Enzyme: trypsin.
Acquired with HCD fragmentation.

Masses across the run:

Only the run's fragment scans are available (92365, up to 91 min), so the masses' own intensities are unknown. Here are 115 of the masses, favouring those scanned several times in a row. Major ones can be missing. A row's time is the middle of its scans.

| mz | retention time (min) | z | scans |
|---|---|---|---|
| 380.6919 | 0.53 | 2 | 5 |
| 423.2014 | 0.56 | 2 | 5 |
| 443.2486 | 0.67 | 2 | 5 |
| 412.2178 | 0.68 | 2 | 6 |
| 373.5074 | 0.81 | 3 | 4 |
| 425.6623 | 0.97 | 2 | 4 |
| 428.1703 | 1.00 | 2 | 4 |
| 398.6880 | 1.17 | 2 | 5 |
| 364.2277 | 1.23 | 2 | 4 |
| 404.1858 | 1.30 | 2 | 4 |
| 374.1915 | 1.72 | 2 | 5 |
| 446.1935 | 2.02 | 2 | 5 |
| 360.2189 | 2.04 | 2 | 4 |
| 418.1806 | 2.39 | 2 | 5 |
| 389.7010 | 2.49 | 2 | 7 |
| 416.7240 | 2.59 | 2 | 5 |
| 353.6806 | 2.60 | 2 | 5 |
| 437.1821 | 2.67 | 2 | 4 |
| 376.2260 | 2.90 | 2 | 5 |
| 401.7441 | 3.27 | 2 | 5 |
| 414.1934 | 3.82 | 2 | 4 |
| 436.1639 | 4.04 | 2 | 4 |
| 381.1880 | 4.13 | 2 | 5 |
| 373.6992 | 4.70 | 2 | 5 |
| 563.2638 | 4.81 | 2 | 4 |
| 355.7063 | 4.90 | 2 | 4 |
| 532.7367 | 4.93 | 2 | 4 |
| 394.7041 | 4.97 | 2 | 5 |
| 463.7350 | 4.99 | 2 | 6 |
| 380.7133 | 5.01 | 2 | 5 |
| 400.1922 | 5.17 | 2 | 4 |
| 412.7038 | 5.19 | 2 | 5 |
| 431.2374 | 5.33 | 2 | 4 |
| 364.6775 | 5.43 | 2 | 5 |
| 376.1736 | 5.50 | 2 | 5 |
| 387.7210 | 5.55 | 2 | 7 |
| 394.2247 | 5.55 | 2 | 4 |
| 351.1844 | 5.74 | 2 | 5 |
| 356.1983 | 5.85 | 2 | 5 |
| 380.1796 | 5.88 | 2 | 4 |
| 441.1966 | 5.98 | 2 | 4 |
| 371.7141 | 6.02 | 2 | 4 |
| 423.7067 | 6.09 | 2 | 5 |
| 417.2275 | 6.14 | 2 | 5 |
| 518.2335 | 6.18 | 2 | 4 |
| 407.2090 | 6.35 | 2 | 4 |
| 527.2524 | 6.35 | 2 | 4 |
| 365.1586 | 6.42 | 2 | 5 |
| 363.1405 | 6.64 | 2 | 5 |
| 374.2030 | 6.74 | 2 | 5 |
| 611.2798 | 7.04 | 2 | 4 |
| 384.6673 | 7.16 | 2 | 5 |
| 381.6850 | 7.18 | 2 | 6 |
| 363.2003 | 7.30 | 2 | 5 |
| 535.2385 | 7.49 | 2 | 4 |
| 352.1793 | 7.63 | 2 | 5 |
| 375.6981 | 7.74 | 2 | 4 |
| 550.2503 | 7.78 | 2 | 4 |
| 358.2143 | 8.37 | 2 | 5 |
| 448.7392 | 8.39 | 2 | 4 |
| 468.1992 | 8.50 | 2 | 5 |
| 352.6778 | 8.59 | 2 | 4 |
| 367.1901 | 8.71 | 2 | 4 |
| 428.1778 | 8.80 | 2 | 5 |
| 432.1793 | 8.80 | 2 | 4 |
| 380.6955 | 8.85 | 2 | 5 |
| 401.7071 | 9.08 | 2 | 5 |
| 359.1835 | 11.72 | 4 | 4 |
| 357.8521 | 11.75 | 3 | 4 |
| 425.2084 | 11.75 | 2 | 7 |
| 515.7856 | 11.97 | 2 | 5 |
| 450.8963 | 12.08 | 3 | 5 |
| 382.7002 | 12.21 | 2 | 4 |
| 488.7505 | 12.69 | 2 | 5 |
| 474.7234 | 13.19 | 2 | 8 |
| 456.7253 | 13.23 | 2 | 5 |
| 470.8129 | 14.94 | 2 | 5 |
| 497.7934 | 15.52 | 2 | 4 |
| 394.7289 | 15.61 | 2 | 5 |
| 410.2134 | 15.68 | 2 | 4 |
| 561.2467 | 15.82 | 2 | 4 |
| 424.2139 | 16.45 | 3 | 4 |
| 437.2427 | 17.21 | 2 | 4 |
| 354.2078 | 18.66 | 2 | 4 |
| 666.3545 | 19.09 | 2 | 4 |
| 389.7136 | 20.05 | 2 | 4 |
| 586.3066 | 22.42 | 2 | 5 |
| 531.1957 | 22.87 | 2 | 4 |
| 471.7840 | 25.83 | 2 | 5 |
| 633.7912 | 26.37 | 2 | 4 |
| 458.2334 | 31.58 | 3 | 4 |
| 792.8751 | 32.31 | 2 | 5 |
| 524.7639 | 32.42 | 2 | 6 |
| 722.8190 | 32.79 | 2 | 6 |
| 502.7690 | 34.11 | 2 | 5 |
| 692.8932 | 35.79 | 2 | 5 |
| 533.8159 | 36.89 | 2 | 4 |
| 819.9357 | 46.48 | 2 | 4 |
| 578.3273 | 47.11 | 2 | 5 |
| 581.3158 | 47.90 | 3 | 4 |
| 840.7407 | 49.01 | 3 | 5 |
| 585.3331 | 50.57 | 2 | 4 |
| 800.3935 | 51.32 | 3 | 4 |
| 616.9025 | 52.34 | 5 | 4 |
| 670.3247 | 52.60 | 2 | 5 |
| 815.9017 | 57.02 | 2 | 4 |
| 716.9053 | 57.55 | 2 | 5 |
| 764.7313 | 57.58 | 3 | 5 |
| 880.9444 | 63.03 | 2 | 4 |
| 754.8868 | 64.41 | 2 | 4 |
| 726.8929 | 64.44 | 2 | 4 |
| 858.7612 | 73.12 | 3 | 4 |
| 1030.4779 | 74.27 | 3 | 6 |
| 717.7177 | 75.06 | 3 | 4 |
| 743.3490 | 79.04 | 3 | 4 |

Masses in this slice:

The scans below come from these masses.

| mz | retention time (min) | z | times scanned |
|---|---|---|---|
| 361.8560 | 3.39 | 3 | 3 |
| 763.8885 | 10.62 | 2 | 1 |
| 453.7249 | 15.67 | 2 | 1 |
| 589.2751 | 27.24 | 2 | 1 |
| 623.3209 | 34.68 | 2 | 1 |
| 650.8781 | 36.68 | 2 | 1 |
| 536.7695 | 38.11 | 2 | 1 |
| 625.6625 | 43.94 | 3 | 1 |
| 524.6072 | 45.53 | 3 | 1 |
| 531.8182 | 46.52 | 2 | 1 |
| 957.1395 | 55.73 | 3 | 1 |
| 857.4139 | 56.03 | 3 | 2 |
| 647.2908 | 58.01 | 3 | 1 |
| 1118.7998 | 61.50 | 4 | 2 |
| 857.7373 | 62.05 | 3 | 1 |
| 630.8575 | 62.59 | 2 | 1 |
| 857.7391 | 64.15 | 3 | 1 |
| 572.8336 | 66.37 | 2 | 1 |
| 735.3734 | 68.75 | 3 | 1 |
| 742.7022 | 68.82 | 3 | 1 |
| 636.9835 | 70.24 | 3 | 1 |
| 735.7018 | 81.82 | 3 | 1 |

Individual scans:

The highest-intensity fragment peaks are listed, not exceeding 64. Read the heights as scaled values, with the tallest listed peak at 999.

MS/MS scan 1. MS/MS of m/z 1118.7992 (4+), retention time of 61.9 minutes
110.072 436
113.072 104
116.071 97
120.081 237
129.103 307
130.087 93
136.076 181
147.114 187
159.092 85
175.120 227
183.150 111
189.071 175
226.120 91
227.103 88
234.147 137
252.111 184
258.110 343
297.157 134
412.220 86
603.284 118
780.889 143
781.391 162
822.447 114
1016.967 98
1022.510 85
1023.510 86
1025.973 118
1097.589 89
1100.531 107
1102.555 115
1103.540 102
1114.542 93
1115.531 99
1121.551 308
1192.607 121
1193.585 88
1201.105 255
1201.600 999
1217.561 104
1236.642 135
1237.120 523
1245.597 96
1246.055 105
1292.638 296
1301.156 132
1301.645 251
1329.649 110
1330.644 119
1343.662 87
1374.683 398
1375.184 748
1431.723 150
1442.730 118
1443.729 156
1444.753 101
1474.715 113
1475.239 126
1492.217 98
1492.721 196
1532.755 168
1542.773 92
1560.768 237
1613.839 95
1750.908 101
Best match: no confident match

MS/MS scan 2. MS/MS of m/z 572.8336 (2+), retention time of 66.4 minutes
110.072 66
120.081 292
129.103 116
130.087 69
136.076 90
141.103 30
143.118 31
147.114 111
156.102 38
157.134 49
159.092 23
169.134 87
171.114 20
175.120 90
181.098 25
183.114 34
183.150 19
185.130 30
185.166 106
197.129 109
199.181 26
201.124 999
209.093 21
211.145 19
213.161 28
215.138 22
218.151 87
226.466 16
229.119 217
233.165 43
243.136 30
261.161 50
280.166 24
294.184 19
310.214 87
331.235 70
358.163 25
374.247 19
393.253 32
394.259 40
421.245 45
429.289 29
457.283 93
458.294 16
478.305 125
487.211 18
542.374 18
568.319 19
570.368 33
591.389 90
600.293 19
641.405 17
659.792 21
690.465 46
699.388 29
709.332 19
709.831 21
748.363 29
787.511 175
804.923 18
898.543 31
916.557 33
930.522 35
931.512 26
Best match: DIEPVIFLAK
Match probability: 0.99
Runners-up: none
Fragment annotation: 120.081 imm(F), 129.103 y1-H2O, 130.087 y1-NH3, 147.114 y1, 157.134 int(LA-CO), 169.134 int(PV-CO), 185.130 int(LA), 185.166 int(VI-CO), 197.129 int(PV), 201.124 a2, 213.161 int(VI), 215.138 int(IE-CO), 218.151 y2, 229.119 b2, 233.165 int(IF-CO), 243.136 int(IE), 261.161 int(IF), 310.214 int(PVI), 331.235 y3, 358.163 b3, 374.247 int(IFL), 394.259 y7++, 457.283 int(PVIF), 478.305 y4, 570.368 int(PVIFL), 591.389 y5, 641.405 int(PVIFLA), 690.465 y6, 787.511 y7, 898.543 y8-H2O, 916.557 y8

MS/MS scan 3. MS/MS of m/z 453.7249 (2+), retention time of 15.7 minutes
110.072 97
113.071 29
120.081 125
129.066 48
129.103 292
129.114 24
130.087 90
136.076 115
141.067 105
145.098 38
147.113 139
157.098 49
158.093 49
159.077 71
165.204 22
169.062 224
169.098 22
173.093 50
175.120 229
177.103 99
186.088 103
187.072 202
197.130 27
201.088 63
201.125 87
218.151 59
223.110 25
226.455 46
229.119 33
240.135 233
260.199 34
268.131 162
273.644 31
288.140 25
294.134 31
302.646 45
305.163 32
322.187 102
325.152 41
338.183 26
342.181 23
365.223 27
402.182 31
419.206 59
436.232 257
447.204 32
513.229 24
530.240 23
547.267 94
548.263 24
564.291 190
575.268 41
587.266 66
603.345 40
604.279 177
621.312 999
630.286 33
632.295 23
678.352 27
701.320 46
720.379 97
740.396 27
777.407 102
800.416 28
Best match: EGVGQNFR
Match probability: 0.99
Runners-up: none
Fragment annotation: 120.081 imm(F), 129.103 int(GV-CO), 129.114 imm(R), 157.098 int(GV), 158.093 y1-NH3, 159.077 a2, 169.062 b2-H2O, 175.120 y1, 186.088 int(GQ), 187.072 b2, 268.131 b3-H2O, 302.646 y5-NH3++, 305.163 y2-NH3, 322.187 y2, 325.152 b4-H2O, 342.181 int(GVGQ), 419.206 y3-NH3, 436.232 y3, 447.204 int(GQNF), 547.267 y4-NH3, 564.291 y4, 604.279 y5-NH3, 621.312 y5, 720.379 y6, 777.407 y7

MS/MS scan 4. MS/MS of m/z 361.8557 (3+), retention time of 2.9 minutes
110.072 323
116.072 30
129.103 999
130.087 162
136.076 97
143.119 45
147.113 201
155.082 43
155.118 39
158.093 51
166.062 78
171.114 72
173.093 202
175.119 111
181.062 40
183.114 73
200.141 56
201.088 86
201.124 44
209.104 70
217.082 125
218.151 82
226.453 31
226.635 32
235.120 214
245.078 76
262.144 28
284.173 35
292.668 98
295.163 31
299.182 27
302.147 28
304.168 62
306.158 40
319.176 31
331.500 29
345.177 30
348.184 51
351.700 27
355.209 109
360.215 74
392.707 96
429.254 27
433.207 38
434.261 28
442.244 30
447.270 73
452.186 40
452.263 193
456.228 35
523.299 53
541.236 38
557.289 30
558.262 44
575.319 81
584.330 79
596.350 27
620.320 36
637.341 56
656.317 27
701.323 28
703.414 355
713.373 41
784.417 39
Best match: AEVAEHSGRK
Match probability: 0.99
Runners-up: none
Fragment annotation: 110.072 imm(H), 129.103 y1-H2O, 130.087 y1-NH3, 147.113 y1, 173.093 a2, 201.088 b2, 262.144 y7+++, 292.668 y5++, 295.163 y8+++, 348.184 y6-H2O++, 392.707 y7++, 442.244 y8++, 447.270 y4, 584.330 y5, 713.373 y6, 784.417 y7
Probably co-isolated: AKDENAPHAK, charge 3, m/z 360.85; its peaks: 200.141 b2, 218.151 y2, 355.209 y3, 452.263 y4, 523.299 y5, 637.341 y6

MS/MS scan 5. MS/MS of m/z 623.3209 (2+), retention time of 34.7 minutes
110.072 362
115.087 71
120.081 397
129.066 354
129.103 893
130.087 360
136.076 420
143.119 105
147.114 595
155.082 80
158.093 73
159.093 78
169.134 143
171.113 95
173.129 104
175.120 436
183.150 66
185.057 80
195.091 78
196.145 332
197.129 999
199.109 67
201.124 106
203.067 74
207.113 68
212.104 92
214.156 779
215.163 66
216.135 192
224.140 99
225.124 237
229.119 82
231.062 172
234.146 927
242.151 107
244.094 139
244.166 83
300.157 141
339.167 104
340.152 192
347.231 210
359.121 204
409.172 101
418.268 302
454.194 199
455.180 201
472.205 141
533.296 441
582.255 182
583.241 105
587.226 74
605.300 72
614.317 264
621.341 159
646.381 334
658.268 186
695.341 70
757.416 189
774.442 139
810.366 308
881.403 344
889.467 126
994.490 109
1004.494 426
Best match: QIDDQIDAISK
Match probability: 0.99
Runners-up: none
Fragment annotation: 129.103 y1-H2O, 130.087 y1-NH3, 147.114 y1, 173.129 int(IS-CO), 201.124 int(IS), 203.067 int(DD-CO), 214.156 a2, 216.135 y2-H2O, 224.140 b2-H2O, 225.124 b2-NH3, 229.119 int(ID), 231.062 int(DD), 234.146 y2, 242.151 b2, 244.094 int(DQ), 300.157 int(IDA), 339.167 b3-H2O, 340.152 b3-NH3, 347.231 y3, 359.121 int(DDQ), 418.268 y4, 454.194 b4-H2O, 455.180 b4-NH3, 472.205 b4, 533.296 y5, 582.255 b5-H2O, 583.241 b5-NH3, 614.317 p-H2O++, 646.381 y6, 695.341 b6-H2O, 757.416 y7-NH3, 774.442 y7, 810.366 b7-H2O, 881.403 b8-H2O, 889.467 y8, 994.490 b9-H2O, 1004.494 y9

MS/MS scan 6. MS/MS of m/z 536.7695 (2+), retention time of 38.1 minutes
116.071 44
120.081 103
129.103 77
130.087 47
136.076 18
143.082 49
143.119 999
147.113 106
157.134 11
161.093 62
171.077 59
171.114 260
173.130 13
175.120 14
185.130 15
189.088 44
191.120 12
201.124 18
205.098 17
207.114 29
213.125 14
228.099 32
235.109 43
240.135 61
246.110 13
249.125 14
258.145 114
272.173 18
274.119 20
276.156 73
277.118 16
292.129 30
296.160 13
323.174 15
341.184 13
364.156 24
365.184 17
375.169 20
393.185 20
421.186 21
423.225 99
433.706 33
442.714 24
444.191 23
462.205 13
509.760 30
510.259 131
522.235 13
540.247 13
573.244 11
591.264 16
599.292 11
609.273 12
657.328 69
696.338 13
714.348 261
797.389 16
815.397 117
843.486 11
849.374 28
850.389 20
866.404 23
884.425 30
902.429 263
Best match: GLSTGFSFEK
Match probability: 0.99
Runners-up: none
Fragment annotation: 120.081 imm(F), 129.103 y1-H2O, 130.087 y1-NH3, 143.119 a2, 147.113 y1, 161.093 int(ST-CO), 171.077 int(ST-H2O), 171.114 b2, 173.130 int(LS-CO), 189.088 int(ST), 201.124 int(LS), 205.098 int(GF), 207.114 int(FS-CO), 228.099 int(STG-H2O), 235.109 int(FS), 240.135 b3-H2O, 246.110 int(STG), 249.125 int(FE-CO), 258.145 b3, 274.119 int(GFS-H2O), 276.156 y2, 277.118 int(FE), 292.129 int(GFS), 341.184 b4-H2O, 423.225 y3, 442.714 y8-H2O++, 510.259 y4, 657.328 y5, 696.338 y6-H2O, 714.348 y6, 797.389 b8, 815.397 y7, 884.425 y8-H2O, 902.429 y8

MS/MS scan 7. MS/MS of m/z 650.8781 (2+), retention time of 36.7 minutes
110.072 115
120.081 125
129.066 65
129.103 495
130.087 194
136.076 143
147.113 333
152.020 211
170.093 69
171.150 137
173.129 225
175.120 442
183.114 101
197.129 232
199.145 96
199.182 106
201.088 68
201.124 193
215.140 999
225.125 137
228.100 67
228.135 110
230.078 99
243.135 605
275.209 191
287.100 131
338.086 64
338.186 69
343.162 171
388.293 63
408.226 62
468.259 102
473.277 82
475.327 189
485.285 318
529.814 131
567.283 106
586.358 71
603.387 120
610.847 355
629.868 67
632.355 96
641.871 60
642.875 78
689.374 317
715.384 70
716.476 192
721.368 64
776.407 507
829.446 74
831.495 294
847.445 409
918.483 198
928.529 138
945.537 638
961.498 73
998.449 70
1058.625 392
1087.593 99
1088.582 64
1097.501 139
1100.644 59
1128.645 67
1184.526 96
Best match: ELLNDLQSLKK
Match probability: 0.99
Runners-up: none
Fragment annotation: 129.103 y1-H2O, 130.087 y1-NH3, 147.113 y1, 173.129 int(SL-CO), 183.114 int(SL-H2O), 201.124 int(SL), 215.140 a2, 225.125 b2-H2O, 228.135 int(LN), 230.078 int(ND), 243.135 b2, 275.209 y2, 343.162 int(LND), 388.293 y3, 473.277 y8++, 475.327 y4, 529.814 y9++, 567.283 b5-H2O, 586.358 y10++, 603.387 y5, 641.871 p-H2O++, 716.476 y6, 831.495 y7, 945.537 y8, 1058.625 y9

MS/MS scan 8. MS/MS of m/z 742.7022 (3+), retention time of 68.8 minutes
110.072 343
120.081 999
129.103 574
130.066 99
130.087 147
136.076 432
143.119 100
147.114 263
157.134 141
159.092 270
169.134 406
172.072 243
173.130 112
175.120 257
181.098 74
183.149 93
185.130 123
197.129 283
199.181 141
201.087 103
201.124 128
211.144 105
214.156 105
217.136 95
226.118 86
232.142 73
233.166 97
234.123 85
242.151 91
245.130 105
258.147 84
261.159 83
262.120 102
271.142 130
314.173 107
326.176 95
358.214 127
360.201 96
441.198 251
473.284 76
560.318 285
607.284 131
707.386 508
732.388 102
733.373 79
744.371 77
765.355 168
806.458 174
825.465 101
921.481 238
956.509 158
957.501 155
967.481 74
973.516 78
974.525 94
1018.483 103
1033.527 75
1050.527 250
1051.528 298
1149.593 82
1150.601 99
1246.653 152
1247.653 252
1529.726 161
Best match: NGVEALIPSDLQGLTEYEQK with a sodium ion in place of a proton (+21.982 Da); the site is not settled
Match probability: 0.40
Runners-up: none
Fragment annotation: 129.103 y1-H2O, 130.087 y1-NH3, 136.076 imm(Y), 147.114 y1, 172.072 b2, 258.147 y2-NH3, 271.142 b3, 765.355 y13++, 967.481 y8, 1018.483 b10, 1529.726 y13

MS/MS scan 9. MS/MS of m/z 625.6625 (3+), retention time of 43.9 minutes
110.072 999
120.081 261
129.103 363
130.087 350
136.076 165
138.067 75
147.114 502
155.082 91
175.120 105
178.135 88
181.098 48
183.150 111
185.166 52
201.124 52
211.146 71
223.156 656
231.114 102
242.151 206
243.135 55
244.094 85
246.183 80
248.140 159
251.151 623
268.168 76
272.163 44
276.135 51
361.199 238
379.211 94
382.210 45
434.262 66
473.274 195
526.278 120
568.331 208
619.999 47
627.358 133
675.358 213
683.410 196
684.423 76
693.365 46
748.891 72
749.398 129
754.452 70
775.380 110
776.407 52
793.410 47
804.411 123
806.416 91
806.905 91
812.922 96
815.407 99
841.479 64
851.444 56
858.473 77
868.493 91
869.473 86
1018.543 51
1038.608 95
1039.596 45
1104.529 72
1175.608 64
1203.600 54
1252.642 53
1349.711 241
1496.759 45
Best match: HLQFPSFADRLETSVK
Match probability: 0.99
Runners-up: none
Fragment annotation: 110.072 imm(H), 120.081 imm(F), 129.103 y1-H2O, 130.087 y1-NH3, 147.114 y1, 223.156 a2, 242.151 int(LQ), 243.135 int(LE), 246.183 y2, 248.140 int(QF-CO), 251.151 b2, 276.135 int(QF), 361.199 b3-H2O, 379.211 b3, 434.262 y4, 526.278 b4, 619.999 p-NH3+++, 675.358 y12++, 748.891 y13++, 749.398 y13++ isotope, 804.411 y14-NH3++, 806.905 b14-NH3++, 812.922 y14++, 815.407 b14++, 869.473 y15++, 1018.543 y9, 1252.642 y11, 1349.711 y12, 1496.759 y13

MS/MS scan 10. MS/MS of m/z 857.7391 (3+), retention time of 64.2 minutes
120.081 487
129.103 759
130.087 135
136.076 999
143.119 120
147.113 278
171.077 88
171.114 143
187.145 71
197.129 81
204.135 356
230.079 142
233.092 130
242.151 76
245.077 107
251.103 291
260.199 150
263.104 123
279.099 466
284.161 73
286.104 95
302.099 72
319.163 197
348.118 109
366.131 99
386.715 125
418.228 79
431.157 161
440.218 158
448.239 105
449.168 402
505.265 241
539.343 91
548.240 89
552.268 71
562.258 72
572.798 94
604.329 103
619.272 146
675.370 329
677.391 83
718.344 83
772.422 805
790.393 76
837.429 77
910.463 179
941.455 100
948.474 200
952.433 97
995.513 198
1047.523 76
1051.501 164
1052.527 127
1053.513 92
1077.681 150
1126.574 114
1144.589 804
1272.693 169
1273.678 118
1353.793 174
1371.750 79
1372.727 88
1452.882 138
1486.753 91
Best match: NN[+0.9840]AGFPHNVVFDEDEIPAGVDVSK
Match probability: 0.45
Runners-up: N[+0.9840]NAGFPHNVVFDEDEIPAGVDVSK (0.45)
Fragment annotation (best match): 120.081 imm(F), 129.103 y1-H2O, 130.087 y1-NH3, 147.113 y1, 230.079 b2, 386.715 y8++, 440.218 int(PAGVD), 448.239 y4, 604.329 y6, 675.370 y7, 772.422 y8, 952.433 b9, 1051.501 b10

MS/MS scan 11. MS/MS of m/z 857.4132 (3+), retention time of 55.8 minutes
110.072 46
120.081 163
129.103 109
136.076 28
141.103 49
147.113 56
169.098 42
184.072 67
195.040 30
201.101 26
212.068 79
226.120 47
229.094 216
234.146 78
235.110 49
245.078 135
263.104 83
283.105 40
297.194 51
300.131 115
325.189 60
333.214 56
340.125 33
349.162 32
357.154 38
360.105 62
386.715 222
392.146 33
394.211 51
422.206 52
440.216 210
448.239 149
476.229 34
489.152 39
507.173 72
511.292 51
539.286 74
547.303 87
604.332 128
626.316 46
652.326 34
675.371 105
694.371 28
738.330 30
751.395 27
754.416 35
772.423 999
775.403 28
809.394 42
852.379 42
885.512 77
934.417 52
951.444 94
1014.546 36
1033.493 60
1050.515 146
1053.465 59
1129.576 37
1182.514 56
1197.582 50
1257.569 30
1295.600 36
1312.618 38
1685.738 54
Best match: NNAGFPHNVVFDEDEIPAGVDVSK
Match probability: 0.99
Runners-up: none
Fragment annotation: 110.072 imm(H), 120.081 imm(F), 129.103 y1-H2O, 141.103 int(PA-CO), 147.113 y1, 169.098 int(PA), 201.101 a2, 212.068 b2-NH3, 226.120 int(PAG), 229.094 b2, 234.146 y2, 235.110 int(FD-CO), 245.078 int(DE), 263.104 int(FD), 283.105 b3-NH3, 300.131 b3, 325.189 int(PAGV), 333.214 y3, 340.125 b4-NH3, 349.162 int(PHN), 357.154 b4, 360.105 int(DED), 386.715 y8++, 392.146 int(FDE), 440.216 int(PAGVD), 448.239 y4, 476.229 b9++, 507.173 int(FDED), 539.286 int(PAGVDV), 547.303 y5, 604.332 y6, 675.371 y7, 694.371 int(PHNVVF), 738.330 b7, 754.416 y8-H2O, 772.423 y8, 852.379 b8, 885.512 y9, 934.417 b9-NH3, 951.444 b9, 1014.546 y10, 1033.493 b10-NH3, 1050.515 b10, 1129.576 y11, 1197.582 b11, 1295.600 b12-NH3, 1312.618 b12, 1685.738 b15

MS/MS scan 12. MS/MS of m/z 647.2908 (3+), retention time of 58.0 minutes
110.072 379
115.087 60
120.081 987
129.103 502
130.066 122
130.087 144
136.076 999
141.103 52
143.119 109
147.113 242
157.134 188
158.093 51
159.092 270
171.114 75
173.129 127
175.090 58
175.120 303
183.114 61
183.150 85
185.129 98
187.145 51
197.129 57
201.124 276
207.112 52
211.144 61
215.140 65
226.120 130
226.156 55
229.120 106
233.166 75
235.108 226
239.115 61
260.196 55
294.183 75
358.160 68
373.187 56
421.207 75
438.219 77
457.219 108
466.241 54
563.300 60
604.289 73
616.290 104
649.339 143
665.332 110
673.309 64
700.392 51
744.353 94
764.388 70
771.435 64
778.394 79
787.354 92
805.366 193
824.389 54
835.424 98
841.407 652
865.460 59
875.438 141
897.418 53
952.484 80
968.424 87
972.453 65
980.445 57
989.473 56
Best match: HTAFFSNYMPQFYMR
Match probability: 0.99
Runners-up: none
Fragment annotation: 110.072 imm(H), 120.081 imm(F), 136.076 imm(Y), 158.093 y1-NH3, 175.120 y1, 207.112 int(FS-CO), 226.120 int(PQ), 235.108 int(FS), 239.115 b2, 373.187 int(PQF), 421.207 y6++, 457.219 b4, 604.289 b5, 616.290 y4, 673.309 b6-H2O, 744.353 y5, 787.354 b7-H2O, 805.366 b7, 824.389 y6-NH3, 841.407 y6, 968.424 b8, 972.453 y7

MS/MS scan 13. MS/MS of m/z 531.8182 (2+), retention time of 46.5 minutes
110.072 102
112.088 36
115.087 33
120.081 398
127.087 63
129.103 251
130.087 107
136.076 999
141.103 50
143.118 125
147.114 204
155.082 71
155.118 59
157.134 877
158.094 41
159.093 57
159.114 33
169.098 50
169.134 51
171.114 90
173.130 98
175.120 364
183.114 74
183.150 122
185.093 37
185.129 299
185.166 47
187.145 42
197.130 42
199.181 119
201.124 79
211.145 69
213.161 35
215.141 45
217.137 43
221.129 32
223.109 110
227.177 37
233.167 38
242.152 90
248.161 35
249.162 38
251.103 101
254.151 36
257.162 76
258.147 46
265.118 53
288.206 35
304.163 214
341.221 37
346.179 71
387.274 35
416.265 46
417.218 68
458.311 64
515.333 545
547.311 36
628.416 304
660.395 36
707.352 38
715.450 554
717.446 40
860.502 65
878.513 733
Best match: AIYSLGAIVR
Match probability: 0.99
Runners-up: none
Fragment annotation: 112.088 imm(R-NH3), 136.076 imm(Y), 143.118 int(LG-CO), 157.134 a2, 158.094 y1-NH3, 171.114 int(LG), 173.130 int(SL-CO), 175.120 y1, 183.114 int(SL-H2O), 185.129 b2, 185.166 int(IV-CO), 201.124 int(SL), 213.161 int(IV), 223.109 int(YS-CO), 242.152 int(LGA), 251.103 int(YS), 257.162 y2-NH3, 258.147 int(SLG), 341.221 int(GAIV), 387.274 y3, 417.218 b4-H2O, 458.311 y4, 515.333 y5, 628.416 y6, 715.450 y7, 860.502 y8-H2O, 878.513 y8

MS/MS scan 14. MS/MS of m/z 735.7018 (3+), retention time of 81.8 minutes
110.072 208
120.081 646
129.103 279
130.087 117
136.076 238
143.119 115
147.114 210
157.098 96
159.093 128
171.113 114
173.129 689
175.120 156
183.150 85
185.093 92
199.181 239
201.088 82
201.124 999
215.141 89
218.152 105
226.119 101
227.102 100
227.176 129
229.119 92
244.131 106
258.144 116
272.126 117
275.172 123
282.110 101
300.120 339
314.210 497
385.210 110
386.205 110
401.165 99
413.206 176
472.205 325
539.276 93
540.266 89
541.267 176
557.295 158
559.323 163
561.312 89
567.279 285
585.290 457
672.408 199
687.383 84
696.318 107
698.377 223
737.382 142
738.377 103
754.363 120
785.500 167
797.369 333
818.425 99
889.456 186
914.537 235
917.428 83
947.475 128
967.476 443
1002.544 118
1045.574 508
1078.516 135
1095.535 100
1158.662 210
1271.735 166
Best match: N[+0.9840]GVEALIPSDLQGLTEYEQK
Match probability: 0.95
Runners-up: none
Fragment annotation: 129.103 y1-H2O, 130.087 y1-NH3, 136.076 imm(Y), 147.114 y1, 244.131 a3, 258.144 y2-NH3, 272.126 b3, 275.172 y2, 282.110 int(PSD-H2O), 300.120 int(PSD), 386.205 y3-H2O, 401.165 b4, 413.206 int(IPSD), 472.205 b5, 541.267 int(PSDLQ), 557.295 a6, 567.279 y4, 585.290 b6, 696.318 y5, 698.377 b7, 754.363 y13++, 797.369 y6, 967.476 y8, 1078.516 y9-NH3, 1095.535 y9

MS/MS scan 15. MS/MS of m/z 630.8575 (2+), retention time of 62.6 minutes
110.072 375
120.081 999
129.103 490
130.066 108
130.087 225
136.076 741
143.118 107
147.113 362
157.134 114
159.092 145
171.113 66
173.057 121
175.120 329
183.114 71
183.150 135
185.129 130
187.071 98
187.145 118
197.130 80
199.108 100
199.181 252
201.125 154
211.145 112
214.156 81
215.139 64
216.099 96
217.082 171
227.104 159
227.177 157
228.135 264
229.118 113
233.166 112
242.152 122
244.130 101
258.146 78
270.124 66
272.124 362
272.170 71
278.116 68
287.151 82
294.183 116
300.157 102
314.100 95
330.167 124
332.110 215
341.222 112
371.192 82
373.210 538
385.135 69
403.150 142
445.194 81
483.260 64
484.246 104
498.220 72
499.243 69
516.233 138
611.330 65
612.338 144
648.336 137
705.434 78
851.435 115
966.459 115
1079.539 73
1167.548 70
Best match: QWLQALQVFK
Match probability: 0.90
Runners-up: none
Fragment annotation: 120.081 imm(F), 129.103 y1-H2O, 130.087 y1-NH3, 147.113 y1, 159.092 imm(W), 287.151 a2, 294.183 y2, 705.434 y6, 851.435 b7-NH3

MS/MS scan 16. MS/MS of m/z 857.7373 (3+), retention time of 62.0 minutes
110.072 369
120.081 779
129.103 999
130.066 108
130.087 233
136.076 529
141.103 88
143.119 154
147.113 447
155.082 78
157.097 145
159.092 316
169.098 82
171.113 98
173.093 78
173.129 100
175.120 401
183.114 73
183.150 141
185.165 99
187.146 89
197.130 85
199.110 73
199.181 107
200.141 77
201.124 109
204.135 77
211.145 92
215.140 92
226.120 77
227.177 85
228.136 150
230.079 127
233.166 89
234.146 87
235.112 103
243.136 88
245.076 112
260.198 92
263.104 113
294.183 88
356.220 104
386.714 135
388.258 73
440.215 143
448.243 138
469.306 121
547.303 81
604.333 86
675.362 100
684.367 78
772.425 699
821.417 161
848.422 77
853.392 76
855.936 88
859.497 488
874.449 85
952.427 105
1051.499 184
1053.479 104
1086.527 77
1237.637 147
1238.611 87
Best match: N[+0.9840]NAGFPHNVVFDEDEIPAGVDVSK
Match probability: 0.45
Runners-up: NN[+0.9840]AGFPHNVVFDEDEIPAGVDVSK (0.40)
Fragment annotation (best match): 110.072 imm(H), 120.081 imm(F), 129.103 y1-H2O, 130.087 y1-NH3, 147.113 y1, 226.120 int(PAG), 228.136 int(AGV), 230.079 b2, 234.146 y2, 386.714 y8++, 440.215 int(PAGVD), 448.243 y4, 547.303 int(PHNVV), 604.333 y6, 675.362 y7, 772.425 y8, 952.427 b9, 1051.499 b10, 1053.479 b20-H2O++

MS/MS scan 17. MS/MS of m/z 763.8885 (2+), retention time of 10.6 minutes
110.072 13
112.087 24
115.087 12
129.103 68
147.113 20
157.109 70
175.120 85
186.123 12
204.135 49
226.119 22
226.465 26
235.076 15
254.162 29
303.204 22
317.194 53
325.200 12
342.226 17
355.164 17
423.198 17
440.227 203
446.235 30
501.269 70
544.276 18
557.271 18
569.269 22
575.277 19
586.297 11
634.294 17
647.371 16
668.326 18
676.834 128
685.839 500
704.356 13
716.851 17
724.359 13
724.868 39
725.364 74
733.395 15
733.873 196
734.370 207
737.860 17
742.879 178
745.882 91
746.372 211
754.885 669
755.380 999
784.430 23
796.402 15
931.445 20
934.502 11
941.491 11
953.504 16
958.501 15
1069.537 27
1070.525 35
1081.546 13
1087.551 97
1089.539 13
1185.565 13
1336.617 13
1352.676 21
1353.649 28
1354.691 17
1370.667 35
Best match: RPADENIREEAAR
Match probability: 0.99
Runners-up: none
Fragment annotation: 112.087 imm(R-NH3), 157.109 y1-H2O, 175.120 y1, 254.162 b2, 317.194 y3, 325.200 b3, 423.198 b4-NH3, 440.227 b4, 446.235 y4, 544.276 y9++, 557.271 y5-H2O, 569.269 b5, 575.277 y5, 668.326 b12-NH3++, 676.834 b12++, 685.839 y12++, 754.885 p-H2O++, 755.380 p-NH3++, 796.402 b7, 941.491 y8-NH3, 958.501 y8, 1069.537 y9-H2O, 1070.525 y9-NH3, 1081.546 b9, 1087.551 y9, 1185.565 y10-NH3, 1353.649 y12-NH3, 1370.667 y12

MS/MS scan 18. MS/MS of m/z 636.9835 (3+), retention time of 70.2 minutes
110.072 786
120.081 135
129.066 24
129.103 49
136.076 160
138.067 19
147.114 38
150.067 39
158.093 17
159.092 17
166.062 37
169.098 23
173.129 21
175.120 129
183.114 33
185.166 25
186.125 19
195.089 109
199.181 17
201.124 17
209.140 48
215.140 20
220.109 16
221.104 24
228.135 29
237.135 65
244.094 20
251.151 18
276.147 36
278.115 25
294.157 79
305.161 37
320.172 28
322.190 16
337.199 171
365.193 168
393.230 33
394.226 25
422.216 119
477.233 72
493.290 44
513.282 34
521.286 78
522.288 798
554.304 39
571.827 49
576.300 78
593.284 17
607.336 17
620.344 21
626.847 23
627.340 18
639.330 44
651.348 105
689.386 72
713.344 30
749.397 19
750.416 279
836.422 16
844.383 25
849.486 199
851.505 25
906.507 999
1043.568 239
Best match: APAVGWMMYNVLVSNEK
Match probability: 0.90
Runners-up: none
Fragment annotation: 129.103 y1-H2O, 136.076 imm(Y), 147.114 y1, 159.092 imm(W), 169.098 b2, 477.233 y4, 576.300 y5, 689.386 y6, 713.344 b7, 844.383 b8

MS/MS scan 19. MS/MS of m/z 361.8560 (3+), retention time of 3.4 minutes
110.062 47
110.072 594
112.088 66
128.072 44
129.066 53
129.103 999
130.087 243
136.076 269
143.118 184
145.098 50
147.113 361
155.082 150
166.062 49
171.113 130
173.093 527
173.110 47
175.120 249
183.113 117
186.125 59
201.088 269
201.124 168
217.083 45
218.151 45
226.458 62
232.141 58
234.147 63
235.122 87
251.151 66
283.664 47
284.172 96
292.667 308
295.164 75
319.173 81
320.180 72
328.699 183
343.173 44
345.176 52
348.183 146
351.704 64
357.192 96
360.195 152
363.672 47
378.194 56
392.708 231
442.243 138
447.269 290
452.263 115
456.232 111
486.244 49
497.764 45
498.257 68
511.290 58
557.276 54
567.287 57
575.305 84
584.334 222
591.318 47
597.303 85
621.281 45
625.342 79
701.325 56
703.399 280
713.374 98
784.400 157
The same precursor as scan 4. Shared peaks include that scan's y4, y5, y5++, y6, y7, y7++, y8++ and y8+++.
Best match: AEVAEHSGRK
Match probability: 0.99
Runners-up: none
Fragment annotation: 110.072 imm(H), 112.088 imm(R-NH3), 129.103 y1-H2O, 130.087 y1-NH3, 143.118 int(VA-CO), 147.113 y1, 171.113 int(VA), 173.093 a2, 201.088 b2, 283.664 y5-H2O++, 292.667 y5++, 295.164 y8+++, 348.183 y6-H2O++, 357.192 y6++, 392.708 y7++, 442.243 y8++, 447.269 y4, 497.764 y9-H2O++, 498.257 y9-NH3++, 584.334 y5, 713.374 y6, 784.400 y7

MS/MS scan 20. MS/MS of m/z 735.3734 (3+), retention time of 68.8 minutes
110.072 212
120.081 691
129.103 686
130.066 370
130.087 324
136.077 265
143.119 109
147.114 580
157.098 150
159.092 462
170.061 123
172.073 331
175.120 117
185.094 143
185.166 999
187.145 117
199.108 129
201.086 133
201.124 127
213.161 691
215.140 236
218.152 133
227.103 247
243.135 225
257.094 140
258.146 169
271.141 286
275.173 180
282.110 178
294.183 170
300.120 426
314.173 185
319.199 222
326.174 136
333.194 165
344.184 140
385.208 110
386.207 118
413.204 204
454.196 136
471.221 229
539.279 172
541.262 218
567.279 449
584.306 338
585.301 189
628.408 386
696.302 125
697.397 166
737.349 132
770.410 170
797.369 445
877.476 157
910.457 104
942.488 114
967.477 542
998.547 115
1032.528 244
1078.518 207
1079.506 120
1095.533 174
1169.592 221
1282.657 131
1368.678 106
Compared with scan 14, this peptide measures about 0.99 Da lighter. Recurring here: scan 14's y1, y2, y4, y6, y8 and y9. Moved by the same mass: that scan's b3 to 271.141, b5 to 471.221, b6 to 584.306, b7 to 697.397.
Best match: NGVEALIPSDLQGLTEYEQK
Match probability: 0.99
Runners-up: none
Fragment annotation: 129.103 y1-H2O, 130.087 y1-NH3, 136.077 imm(Y), 147.114 y1, 172.073 b2, 258.146 y2-NH3, 271.141 b3, 275.173 y2, 282.110 int(PSD-H2O), 300.120 int(PSD), 314.173 int(EAL), 326.174 int(LTE-H2O), 344.184 int(LTE), 386.207 y3-H2O, 413.204 int(IPSD), 454.196 b5-NH3, 471.221 b5, 541.262 int(PSDLQ), 567.279 y4, 584.306 b6, 697.397 b7, 797.369 y6, 910.457 y7, 967.477 y8, 1078.518 y9-NH3, 1095.533 y9

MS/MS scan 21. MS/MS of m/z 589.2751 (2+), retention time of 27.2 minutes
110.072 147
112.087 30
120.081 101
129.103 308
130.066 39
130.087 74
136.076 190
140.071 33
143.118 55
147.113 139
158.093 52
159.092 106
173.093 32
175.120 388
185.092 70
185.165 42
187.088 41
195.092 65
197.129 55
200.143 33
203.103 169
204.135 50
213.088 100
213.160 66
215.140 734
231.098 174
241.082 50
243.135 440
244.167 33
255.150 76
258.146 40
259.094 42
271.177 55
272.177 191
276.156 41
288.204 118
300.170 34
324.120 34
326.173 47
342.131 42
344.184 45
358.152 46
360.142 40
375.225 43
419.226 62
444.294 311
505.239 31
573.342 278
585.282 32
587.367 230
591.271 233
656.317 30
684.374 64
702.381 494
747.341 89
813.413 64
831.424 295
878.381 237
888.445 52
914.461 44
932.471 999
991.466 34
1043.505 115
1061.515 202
Best match: WIMGNASGGER
Match probability: 0.90
Runners-up: none
Fragment annotation: 112.087 imm(R-NH3), 158.093 y1-NH3, 159.092 imm(W), 175.120 y1, 272.177 a2, 300.170 b2, 505.239 y5, 747.341 y8, 878.381 y9, 991.466 y10

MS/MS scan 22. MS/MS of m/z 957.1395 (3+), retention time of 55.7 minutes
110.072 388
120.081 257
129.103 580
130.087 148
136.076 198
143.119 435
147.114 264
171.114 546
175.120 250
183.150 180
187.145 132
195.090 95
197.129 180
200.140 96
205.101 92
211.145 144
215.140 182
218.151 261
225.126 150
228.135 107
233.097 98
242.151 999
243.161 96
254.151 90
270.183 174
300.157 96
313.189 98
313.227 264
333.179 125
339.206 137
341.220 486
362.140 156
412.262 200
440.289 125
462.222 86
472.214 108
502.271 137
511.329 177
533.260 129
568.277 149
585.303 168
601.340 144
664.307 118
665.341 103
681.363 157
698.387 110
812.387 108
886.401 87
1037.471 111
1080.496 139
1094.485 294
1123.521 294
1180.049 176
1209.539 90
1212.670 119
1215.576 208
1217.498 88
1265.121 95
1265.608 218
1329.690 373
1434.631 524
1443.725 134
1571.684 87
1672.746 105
Best match: GLAVVAISSNSVVTHPQDGPEFMAEDAK
Match probability: 0.99
Runners-up: none
Fragment annotation: 110.072 imm(H), 120.081 imm(F), 129.103 y1-H2O, 130.087 y1-NH3, 143.119 a2, 147.114 y1, 171.114 b2, 200.140 y2-H2O, 218.151 y2, 242.151 b3, 270.183 int(AVV), 313.227 a4, 333.179 y3, 341.220 b4, 440.289 b5, 462.222 y4, 511.329 b6, 533.260 y5, 664.307 y6, 886.401 y16++, 1037.471 y9, 1094.485 y10, 1123.521 y21++, 1180.049 y22++, 1215.576 y23++, 1265.121 y24++, 1434.631 y13, 1571.684 y14, 1672.746 y15

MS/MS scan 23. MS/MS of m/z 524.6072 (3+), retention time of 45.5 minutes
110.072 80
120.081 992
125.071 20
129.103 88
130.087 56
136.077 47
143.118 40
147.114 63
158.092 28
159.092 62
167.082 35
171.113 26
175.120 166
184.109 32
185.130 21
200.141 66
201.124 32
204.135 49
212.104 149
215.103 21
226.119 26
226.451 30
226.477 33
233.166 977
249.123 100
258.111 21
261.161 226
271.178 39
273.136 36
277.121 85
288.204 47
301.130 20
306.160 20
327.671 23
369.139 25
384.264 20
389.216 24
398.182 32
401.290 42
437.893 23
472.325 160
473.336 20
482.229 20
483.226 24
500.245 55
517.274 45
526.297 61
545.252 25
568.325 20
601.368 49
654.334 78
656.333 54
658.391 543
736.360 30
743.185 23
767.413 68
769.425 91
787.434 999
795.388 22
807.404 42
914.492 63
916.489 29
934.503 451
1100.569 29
Best match: FIPNWFLHQNAGK
Match probability: 0.99
Runners-up: none
Fragment annotation: 110.072 imm(H), 120.081 imm(F), 129.103 y1-H2O, 130.087 y1-NH3, 147.114 y1, 159.092 imm(W), 184.109 int(PN-CO), 204.135 y2, 212.104 int(PN), 233.166 a2, 261.161 b2, 273.136 int(NW-CO), 301.130 int(NW), 327.671 y6++, 389.216 y4, 398.182 int(PNW), 437.893 y11+++, 500.245 y5-NH3, 517.274 y5, 545.252 int(PNWF), 654.334 y6, 656.333 y11++, 767.413 y7, 914.492 y8, 1100.569 y9

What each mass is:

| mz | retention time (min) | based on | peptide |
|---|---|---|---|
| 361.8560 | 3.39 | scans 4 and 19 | AEVAEHSGRK |
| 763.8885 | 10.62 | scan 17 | RPADENIREEAAR |
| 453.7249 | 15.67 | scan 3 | EGVGQNFR |
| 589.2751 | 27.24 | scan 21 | WIMGNASGGER |
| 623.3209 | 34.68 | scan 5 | QIDDQIDAISK |
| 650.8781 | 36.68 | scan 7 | ELLNDLQSLKK |
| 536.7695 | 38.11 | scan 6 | GLSTGFSFEK |
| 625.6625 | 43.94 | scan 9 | HLQFPSFADRLETSVK |
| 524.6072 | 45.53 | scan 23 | FIPNWFLHQNAGK |
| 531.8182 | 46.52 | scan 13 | AIYSLGAIVR |
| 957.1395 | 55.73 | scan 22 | GLAVVAISSNSVVTHPQDGPEFMAEDAK |
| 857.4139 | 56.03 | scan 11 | NNAGFPHNVVFDEDEIPAGVDVSK |
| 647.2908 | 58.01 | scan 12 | HTAFFSNYMPQFYMR |
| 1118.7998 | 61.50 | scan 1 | unlabelled |
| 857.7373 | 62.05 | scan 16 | N[+0.9840]NAGFPHNVVFDEDEIPAGVDVSK (site uncertain) |
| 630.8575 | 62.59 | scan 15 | QWLQALQVFK |
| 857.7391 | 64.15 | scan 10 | NN[+0.9840]AGFPHNVVFDEDEIPAGVDVSK (site uncertain) |
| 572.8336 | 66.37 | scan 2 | DIEPVIFLAK |
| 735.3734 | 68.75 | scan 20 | NGVEALIPSDLQGLTEYEQK |
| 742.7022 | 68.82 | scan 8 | NGVEALIPSDLQGLTEYEQK + a sodium ion in place of a proton (+21.982 Da) (site open) (only a guess) |
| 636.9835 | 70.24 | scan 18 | APAVGWMMYNVLVSNEK |
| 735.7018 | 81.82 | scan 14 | N[+0.9840]GVEALIPSDLQGLTEYEQK |